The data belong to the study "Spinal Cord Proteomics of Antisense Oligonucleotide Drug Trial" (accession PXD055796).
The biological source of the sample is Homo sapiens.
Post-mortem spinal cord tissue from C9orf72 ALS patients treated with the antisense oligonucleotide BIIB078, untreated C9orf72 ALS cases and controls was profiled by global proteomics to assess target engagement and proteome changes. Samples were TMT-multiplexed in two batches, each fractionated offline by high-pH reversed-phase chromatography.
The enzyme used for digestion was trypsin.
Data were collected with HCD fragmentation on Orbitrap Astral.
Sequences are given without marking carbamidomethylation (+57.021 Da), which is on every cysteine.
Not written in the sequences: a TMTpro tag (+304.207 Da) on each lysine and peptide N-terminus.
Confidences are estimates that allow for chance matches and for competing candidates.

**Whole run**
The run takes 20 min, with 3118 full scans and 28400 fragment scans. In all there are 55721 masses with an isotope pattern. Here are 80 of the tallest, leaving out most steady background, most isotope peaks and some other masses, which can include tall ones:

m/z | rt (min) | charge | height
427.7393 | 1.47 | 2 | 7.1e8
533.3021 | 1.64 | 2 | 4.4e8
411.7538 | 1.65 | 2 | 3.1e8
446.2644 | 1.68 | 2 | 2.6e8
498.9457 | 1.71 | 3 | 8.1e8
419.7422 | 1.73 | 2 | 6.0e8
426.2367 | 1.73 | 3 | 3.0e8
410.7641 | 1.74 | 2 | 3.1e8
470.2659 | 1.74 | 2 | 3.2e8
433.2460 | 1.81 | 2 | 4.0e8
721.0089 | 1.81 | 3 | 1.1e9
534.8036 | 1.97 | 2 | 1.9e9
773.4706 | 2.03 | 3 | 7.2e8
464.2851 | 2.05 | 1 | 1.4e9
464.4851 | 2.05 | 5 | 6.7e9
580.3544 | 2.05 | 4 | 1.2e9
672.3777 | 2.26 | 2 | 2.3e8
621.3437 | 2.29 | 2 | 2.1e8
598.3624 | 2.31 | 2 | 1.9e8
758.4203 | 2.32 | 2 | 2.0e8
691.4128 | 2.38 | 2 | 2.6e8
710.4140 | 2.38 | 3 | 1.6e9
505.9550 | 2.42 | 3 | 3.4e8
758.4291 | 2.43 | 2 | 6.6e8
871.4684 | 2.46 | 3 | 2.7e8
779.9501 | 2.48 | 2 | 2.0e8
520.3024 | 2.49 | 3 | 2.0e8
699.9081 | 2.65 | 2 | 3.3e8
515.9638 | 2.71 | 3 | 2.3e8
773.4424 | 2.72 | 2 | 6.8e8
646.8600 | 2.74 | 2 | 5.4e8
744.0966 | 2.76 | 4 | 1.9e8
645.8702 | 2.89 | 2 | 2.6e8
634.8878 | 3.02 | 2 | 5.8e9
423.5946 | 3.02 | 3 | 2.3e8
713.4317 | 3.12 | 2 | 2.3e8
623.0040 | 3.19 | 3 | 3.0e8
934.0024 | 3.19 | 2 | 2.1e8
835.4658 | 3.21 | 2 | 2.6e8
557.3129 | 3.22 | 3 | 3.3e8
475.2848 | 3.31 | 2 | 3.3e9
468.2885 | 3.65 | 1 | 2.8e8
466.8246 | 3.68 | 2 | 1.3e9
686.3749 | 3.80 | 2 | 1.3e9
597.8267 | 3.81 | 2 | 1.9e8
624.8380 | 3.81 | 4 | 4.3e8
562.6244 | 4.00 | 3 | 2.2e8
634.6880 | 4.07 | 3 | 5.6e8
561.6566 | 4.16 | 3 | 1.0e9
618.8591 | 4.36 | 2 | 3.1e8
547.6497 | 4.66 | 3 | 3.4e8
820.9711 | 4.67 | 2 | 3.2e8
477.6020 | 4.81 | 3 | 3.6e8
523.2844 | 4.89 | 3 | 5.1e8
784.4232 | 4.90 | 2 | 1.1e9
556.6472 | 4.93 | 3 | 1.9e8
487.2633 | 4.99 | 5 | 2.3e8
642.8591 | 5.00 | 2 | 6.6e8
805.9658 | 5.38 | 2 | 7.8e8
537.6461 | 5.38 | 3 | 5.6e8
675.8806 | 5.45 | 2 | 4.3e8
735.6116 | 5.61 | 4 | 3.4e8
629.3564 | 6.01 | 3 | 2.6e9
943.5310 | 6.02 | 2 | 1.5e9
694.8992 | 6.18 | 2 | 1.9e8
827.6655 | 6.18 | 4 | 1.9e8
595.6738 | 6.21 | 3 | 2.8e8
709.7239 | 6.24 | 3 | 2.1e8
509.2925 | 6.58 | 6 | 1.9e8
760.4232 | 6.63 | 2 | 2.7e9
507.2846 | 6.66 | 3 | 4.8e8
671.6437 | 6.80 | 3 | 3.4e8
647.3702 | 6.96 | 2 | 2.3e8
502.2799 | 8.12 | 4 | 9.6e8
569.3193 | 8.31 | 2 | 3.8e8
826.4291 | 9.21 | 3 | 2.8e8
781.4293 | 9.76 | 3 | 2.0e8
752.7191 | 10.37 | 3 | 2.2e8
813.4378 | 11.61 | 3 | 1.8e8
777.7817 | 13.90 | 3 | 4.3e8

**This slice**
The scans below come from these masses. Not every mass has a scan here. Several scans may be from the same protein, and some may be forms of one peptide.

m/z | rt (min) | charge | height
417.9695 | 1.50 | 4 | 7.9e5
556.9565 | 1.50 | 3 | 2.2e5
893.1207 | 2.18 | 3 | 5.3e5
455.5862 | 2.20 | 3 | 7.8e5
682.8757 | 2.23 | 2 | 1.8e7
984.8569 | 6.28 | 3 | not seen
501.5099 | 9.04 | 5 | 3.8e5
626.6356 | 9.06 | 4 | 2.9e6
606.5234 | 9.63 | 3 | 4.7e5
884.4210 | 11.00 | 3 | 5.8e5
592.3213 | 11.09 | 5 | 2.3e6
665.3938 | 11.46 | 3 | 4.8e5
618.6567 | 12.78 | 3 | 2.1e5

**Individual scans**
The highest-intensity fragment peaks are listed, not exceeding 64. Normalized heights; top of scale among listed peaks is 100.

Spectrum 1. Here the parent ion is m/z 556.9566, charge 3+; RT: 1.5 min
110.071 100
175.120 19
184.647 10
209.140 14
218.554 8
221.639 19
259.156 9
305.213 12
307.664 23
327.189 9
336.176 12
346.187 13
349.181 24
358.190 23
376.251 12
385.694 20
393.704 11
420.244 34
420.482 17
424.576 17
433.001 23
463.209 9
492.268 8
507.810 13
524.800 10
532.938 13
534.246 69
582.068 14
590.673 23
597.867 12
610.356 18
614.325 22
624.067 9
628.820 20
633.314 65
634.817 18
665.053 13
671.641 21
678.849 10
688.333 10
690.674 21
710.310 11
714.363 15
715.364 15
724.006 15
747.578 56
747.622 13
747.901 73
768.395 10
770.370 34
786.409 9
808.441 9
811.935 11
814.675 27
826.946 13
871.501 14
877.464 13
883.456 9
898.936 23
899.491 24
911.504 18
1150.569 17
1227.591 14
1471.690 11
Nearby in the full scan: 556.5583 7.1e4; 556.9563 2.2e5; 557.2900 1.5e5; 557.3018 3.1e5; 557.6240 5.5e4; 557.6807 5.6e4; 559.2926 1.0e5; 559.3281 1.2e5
Fragment ions: 175.120 y1 +R, 463.209 y3 +CQ, 534.246 y4 +A, 633.314 y5 +V, 770.370 y6 +H, 385.694 y6²⁺, 883.456 y7 +L, 1227.591 y11, 221.639 b1²⁺ +H, 614.325 b3 +GD, 307.664 b3²⁺, 715.364 b4 +T, 358.190 b4²⁺, 786.409 b5 +A, 393.704 b5²⁺, 899.491 b6 +L, 349.181 b4-H2O²⁺, 768.395 b5-H2O, 871.501 a6, 110.071 immonium H, 305.213 cleaved tag
Best hit: HGDTALHVACQR [0.99]

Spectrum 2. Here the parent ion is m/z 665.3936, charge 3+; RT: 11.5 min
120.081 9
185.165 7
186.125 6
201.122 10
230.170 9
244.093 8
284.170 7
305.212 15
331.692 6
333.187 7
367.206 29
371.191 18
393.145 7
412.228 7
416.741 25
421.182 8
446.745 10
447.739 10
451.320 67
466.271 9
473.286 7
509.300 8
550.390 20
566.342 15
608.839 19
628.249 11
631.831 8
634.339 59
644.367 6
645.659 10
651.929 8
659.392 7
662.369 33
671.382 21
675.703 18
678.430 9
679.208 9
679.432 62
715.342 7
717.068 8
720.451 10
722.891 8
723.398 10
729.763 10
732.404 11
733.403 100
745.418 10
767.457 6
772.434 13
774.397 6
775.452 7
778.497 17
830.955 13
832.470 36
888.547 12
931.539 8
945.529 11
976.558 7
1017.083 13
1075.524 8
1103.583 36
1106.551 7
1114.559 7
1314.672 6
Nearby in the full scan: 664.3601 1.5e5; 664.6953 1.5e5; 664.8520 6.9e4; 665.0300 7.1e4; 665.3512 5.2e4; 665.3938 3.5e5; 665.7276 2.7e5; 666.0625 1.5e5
Fragment ions: 451.320 y1 +K, 550.390 y2 +V, 679.432 y3 +E, 778.497 y4 +V, 634.339 b3 +AEE, 733.403 b4 +V, 832.470 b5 +V, 931.539 b6 +V, 1103.583 b8 +GD, 659.392 p-H2O³⁺, 371.191 VVGD internal, 305.212 cleaved tag
Best hit: AEEVVVGDLVEVK [0.99]

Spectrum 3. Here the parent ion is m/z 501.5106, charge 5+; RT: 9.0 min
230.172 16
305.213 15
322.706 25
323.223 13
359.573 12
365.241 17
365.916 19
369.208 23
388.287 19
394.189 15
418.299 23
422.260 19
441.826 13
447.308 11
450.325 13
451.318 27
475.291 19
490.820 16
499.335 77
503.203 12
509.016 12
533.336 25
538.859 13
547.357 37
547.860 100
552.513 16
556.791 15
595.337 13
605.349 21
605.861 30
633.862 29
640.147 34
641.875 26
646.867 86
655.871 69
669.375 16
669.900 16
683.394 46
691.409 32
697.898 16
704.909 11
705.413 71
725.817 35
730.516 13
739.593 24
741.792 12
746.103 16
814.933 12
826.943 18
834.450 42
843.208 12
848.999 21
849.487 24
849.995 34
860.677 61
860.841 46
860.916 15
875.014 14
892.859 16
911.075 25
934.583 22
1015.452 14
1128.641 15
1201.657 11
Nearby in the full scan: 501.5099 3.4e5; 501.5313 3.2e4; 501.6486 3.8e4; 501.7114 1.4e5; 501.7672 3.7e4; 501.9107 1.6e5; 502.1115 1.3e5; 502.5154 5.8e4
Fragment ions: 451.318 y1 +K, 499.335 y3²⁺ +NK, 547.860 y4²⁺ +P, 418.299 b1 +L, 475.291 b5²⁺, 605.349 b7²⁺ +PY, 655.871 b8²⁺ +T, 705.413 b9²⁺ +V, 490.820 y3-NH3²⁺, 646.867 b8-H2O²⁺, 305.213 cleaved tag
Best hit: LDFLRPYTVPNKK [0.99]

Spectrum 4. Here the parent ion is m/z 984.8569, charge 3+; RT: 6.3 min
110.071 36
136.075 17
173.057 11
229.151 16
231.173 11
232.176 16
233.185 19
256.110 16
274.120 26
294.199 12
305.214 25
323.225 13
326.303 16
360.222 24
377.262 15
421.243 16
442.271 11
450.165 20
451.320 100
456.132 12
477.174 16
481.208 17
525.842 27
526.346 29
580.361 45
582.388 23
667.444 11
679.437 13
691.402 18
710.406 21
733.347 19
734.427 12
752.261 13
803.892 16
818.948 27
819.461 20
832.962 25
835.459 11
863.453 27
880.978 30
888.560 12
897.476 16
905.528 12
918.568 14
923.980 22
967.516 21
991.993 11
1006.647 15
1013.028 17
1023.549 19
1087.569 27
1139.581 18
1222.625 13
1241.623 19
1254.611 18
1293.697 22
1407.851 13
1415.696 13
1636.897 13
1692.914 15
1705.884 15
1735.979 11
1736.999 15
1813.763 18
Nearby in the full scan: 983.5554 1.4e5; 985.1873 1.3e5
Fragment ions: 451.320 y1 +K, 580.361 y2 +E, 679.437 y3 +V, 525.842 b4²⁺, 582.388 b5²⁺ +I, 1636.897 b9, 818.948 b9²⁺, 1735.979 b10 +V, 1013.028 b12²⁺ +EC, 1023.549 y6-CH4SO, 305.214 cleaved tag, 526.346 b4²⁺ M+1
Best hit: KDVVIQDDDVECTM[Oxidation]VEK with an M+1 precursor [0.99]

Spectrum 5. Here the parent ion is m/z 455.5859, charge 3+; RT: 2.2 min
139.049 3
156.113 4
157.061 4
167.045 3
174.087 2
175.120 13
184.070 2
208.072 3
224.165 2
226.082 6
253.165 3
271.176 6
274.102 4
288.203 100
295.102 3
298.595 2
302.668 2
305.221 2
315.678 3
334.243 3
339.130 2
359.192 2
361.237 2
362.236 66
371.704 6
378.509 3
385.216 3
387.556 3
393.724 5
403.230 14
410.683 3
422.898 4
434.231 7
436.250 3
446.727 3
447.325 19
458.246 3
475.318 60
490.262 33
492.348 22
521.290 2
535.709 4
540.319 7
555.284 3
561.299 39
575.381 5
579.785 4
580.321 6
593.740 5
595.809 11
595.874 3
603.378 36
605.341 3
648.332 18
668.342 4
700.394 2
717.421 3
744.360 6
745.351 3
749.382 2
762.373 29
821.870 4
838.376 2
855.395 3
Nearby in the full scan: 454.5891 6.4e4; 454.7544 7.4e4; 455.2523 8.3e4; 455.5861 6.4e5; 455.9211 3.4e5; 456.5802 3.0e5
Fragment ions: 175.120 y1 +R, 288.203 y2 +L, 403.230 y3 +D, 490.262 y4 +S, 561.299 y5 +A, 648.332 y6 +S, 762.373 y7 +N, 362.236 b1 +G, 475.318 b2 +L, 603.378 b3 +Q, 717.421 b4 +N, 271.176 y2-NH3, 385.216 y3-H2O, 744.360 y7-H2O, 745.351 y7-NH3, 700.394 b4-NH3, 334.243 a1, 447.325 a2, 575.381 a3, 274.102 ASD internal
Best hit: GLQNSASDLR [0.99]

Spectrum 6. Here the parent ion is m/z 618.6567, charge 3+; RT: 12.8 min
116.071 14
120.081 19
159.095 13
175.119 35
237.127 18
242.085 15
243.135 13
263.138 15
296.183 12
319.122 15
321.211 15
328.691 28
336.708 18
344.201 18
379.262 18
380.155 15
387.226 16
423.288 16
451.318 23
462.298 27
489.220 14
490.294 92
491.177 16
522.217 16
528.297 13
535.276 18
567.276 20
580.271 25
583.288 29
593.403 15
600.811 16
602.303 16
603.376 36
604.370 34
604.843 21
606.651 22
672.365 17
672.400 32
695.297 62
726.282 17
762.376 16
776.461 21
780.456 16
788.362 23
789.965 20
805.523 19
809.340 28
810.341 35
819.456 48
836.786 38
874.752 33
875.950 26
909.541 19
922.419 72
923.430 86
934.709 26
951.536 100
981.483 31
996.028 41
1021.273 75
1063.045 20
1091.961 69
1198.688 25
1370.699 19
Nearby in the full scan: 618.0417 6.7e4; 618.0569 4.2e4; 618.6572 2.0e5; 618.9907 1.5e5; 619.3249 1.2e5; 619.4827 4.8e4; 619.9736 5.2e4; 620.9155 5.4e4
Fragment ions: 175.119 y1 +R, 580.271 y4 +FEE, 695.297 y5 +D, 809.340 y6 +N, 922.419 y7 +L, 490.294 b2 +GQ, 603.376 b3 +L, 819.456 b5 +SE, 672.400 b4-H2O, 462.298 a2, 120.081 immonium F
Best hit: GQLSELLNDFEER [0.99]

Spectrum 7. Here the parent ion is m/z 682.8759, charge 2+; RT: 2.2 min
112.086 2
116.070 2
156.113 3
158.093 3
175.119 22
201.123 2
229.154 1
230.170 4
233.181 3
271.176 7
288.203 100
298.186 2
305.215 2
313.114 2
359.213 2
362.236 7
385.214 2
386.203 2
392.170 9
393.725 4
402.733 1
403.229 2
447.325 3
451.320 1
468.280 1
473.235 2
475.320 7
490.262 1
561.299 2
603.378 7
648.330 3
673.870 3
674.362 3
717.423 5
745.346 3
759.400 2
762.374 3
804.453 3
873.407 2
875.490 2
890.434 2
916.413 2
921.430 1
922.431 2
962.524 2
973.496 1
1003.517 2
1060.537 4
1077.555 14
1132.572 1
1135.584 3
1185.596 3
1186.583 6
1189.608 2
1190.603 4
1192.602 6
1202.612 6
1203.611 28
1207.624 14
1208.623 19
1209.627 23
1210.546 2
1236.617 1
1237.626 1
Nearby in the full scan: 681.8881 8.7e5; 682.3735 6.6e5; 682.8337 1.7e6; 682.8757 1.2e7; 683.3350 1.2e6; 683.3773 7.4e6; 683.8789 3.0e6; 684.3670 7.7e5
The same neutral mass as scan 5, in a different charge state and at about the same time. The peaks in common include that scan's b4, y1, y2, y3, y4, y5, y6 and y7.
Fragment ions: 175.119 y1 +R, 288.203 y2 +L, 403.229 y3 +D, 490.262 y4 +S, 561.299 y5 +A, 648.330 y6 +S, 762.374 y7 +N, 890.434 y8 +Q, 1003.517 y9 +L, 362.236 b1 +G, 475.320 b2 +L, 603.378 b3 +Q, 717.423 b4 +N, 804.453 b5 +S, 875.490 b6 +A, 962.524 b7 +S, 1077.555 b8 +D, 158.093 y1-NH3, 271.176 y2-NH3, 386.203 y3-NH3, 473.235 y4-NH3, 745.346 y7-NH3, 873.407 y8-NH3, 447.325 a2, 673.870 p-H2O²⁺, 674.362 p-NH3²⁺, 112.086 immonium R-NH3, 305.215 cleaved tag
Best hit: GLQNSASDLR [0.99]

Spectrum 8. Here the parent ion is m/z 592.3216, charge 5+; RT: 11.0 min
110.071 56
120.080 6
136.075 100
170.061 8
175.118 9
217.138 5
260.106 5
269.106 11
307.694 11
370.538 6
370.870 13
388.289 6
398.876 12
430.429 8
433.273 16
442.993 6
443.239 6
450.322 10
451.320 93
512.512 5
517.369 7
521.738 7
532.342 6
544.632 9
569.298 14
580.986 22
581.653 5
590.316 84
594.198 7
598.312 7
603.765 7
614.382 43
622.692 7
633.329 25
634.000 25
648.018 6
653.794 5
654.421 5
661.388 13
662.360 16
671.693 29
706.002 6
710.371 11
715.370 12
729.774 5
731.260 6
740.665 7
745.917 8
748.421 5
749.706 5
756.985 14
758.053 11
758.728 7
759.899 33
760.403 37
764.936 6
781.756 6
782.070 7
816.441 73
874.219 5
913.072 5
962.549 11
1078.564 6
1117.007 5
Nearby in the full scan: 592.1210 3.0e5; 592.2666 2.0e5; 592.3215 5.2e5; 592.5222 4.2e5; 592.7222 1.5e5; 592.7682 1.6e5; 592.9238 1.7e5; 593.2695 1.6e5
Fragment ions: 451.320 y1 +K, 614.382 y2 +Y, 307.694 y2²⁺, 517.369 b2 +LV, 654.421 b3 +H, 569.298 b6²⁺ +WCH, 398.876 b7³⁺ +G, 633.329 b8²⁺ +A, 710.371 b10²⁺ +PG, 759.899 b11²⁺ +V, 816.441 b12²⁺ +I, 544.632 b12³⁺, 590.316 b13³⁺ +H, 634.000 b14³⁺ +M, 671.693 b15³⁺ +L, 715.370 b16³⁺ +M, 758.053 b17³⁺ +Q, 260.106 MQ internal, 269.106 HM internal, 110.071 immonium H, 136.075 immonium Y, 760.403 b11²⁺ M+1
Best hit: LVHWCHGAPGVIHMLMQAYK with an M+1 precursor [0.99]

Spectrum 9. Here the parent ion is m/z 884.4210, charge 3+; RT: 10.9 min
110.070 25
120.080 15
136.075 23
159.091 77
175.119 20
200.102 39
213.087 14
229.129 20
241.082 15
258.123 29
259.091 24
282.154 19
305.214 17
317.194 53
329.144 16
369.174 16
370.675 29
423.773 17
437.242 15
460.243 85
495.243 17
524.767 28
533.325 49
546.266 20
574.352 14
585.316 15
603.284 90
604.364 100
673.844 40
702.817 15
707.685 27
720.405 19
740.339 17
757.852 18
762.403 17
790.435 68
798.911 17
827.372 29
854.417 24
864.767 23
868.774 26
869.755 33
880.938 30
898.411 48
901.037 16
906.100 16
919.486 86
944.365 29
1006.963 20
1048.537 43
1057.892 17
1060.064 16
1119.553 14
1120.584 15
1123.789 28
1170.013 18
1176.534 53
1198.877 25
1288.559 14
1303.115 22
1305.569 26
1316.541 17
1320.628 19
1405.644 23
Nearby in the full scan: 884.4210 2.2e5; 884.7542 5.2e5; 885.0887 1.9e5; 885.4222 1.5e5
Fragment ions: 175.119 y1 +R, 317.194 y3 +AA, 546.266 y5 +ND, 603.284 y6 +G, 740.339 y7 +H, 370.675 y7²⁺, 827.372 y8 +S, 898.411 y9 +A, 1176.534 y11 +FM, 1305.569 y12 +E, 702.817 y13²⁺ +V, 533.325 b2 +LD, 604.364 b3 +A, 790.435 b4 +W, 919.486 b5 +E, 1048.537 b6 +E, 1119.553 b7 +A, 229.129 y2-NH3, 1288.559 y12-NH3, 757.852 y14-H2O²⁺, 200.102 AQ internal, 241.082 EE-H2O internal, 258.123 AW internal, 259.091 EE internal, 329.144 EAQ internal, 110.070 immonium H, 120.080 immonium F, 159.091 immonium W, 305.214 cleaved tag
Best hit: LDAWEEAQVEFMASHGNDAAR [0.99]

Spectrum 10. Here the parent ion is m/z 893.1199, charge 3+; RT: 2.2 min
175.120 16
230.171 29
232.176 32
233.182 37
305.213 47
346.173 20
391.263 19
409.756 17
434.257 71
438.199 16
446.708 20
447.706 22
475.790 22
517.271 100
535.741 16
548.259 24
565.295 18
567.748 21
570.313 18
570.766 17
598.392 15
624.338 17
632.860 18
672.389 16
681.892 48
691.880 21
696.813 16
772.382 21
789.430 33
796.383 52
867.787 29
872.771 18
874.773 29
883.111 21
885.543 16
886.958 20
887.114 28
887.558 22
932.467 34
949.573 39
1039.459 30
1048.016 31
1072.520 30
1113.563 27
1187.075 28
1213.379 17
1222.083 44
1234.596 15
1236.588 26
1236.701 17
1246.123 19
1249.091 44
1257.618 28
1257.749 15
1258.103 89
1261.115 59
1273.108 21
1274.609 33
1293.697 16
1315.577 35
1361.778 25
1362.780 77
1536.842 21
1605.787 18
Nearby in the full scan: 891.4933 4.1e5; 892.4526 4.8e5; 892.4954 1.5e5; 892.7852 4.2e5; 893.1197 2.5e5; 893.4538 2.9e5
Fragment ions: 175.120 y1 +R, 517.271 y5, 949.573 y6 +K, 632.860 y9²⁺ +VSE, 1361.778 y10 +P, 434.257 b1 +E, 565.295 b2 +M, 796.383 b5 +SGS, 1039.459 b7 +NE, 672.389 y10-H2O²⁺, 624.338 a3, 305.213 cleaved tag, 1362.780 y10 M+1
Best hit: EMSGSNETSSPVSEKPSASR with an M+2 precursor [0.90]

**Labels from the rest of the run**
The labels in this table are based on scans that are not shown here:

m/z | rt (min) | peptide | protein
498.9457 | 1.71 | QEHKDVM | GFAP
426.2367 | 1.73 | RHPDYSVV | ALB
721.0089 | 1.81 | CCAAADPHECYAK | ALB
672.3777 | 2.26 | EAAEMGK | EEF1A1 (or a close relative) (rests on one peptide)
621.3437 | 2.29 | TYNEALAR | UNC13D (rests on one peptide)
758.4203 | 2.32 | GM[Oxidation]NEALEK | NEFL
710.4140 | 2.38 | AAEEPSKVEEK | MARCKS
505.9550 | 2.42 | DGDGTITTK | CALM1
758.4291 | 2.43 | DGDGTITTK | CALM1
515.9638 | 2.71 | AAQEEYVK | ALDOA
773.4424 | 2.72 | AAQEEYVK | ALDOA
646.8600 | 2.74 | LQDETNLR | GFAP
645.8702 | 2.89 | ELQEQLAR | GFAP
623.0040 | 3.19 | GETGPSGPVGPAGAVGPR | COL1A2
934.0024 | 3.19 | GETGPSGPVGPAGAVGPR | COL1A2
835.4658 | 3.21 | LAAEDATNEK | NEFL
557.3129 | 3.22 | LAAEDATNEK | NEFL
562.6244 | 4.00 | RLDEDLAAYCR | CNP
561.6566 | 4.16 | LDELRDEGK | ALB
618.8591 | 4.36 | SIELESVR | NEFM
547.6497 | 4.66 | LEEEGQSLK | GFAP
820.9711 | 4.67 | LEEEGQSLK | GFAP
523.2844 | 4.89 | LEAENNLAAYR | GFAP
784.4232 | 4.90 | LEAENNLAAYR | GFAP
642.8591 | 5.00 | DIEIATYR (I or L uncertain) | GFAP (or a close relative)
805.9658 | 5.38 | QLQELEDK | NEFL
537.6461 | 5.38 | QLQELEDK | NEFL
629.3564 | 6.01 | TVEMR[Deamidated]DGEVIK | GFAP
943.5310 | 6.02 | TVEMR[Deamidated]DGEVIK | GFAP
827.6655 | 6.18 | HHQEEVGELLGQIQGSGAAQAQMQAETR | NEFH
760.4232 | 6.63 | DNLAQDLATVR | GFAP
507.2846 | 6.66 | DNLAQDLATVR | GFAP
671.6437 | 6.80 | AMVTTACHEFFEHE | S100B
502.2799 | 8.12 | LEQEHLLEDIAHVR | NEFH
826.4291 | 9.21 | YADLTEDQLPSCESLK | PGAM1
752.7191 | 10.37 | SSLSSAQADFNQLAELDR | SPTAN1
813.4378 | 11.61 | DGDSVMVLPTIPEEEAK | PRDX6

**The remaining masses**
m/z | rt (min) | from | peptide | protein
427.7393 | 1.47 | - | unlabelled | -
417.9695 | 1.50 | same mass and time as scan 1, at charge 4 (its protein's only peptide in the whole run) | HGDTALHVACQR | NFKBIE (rests on one peptide)
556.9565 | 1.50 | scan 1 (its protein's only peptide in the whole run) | HGDTALHVACQR | NFKBIE (rests on one peptide)
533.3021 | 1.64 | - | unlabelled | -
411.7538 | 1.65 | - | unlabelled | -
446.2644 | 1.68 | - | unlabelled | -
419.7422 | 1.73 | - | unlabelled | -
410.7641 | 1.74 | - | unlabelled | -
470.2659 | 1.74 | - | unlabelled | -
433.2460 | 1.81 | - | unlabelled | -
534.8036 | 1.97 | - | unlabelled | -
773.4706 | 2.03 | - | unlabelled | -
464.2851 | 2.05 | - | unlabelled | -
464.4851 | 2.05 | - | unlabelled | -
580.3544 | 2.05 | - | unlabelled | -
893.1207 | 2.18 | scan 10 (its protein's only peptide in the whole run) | EMSGSNETSSPVSEKPSASR with an M+2 precursor | SRCIN1 (rests on one peptide)
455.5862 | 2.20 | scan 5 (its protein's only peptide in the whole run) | GLQNSASDLR | SRCIN1 (rests on one peptide)
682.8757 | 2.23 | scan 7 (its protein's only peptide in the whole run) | GLQNSASDLR | SRCIN1 (rests on one peptide)
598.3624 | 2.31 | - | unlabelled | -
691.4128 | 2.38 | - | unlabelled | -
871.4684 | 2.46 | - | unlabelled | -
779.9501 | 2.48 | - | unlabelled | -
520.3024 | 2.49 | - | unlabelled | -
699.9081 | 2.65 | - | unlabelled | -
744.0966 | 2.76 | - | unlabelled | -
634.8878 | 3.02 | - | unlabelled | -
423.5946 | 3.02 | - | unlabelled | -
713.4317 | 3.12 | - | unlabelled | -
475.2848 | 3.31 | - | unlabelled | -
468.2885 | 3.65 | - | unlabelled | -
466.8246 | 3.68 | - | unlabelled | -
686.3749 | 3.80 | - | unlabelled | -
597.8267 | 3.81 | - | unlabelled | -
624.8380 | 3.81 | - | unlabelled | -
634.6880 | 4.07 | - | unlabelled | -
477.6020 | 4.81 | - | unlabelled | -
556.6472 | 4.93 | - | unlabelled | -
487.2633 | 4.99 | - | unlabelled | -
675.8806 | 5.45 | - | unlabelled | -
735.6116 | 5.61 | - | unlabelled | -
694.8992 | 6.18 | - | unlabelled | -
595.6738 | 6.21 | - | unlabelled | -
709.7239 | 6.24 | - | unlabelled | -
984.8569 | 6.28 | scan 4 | KDVVIQDDDVECTM[Oxidation]VEK with an M+1 precursor | PRKCA (or a close relative)
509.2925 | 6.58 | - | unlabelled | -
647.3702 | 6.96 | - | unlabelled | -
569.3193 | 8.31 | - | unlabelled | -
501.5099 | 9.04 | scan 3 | LDFLRPYTVPNKK | PSMB7
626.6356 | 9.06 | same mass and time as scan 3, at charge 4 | LDFLRPYTVPNKK | PSMB7
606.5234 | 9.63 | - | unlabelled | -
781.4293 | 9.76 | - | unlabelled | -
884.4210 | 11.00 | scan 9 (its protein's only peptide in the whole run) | LDAWEEAQVEFMASHGNDAAR | ADAP1 (rests on one peptide)
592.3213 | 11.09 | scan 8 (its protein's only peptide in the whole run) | LVHWCHGAPGVIHMLMQAYK with an M+1 precursor | LANCL2 (rests on one peptide)
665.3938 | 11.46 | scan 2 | AEEVVVGDLVEVK | ATP1A2 (or a close relative)
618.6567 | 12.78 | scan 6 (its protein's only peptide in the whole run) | GQLSELLNDFEER | CRACD (rests on one peptide)
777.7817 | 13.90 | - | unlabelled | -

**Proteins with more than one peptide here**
- Scans 5, 7 and 10: 2 peptides of SRC kinase signaling inhibitor 1 (SRCIN1, Q9C0H9). These scans cover residues 656-665 and 1146-1165 of its 1183 residues.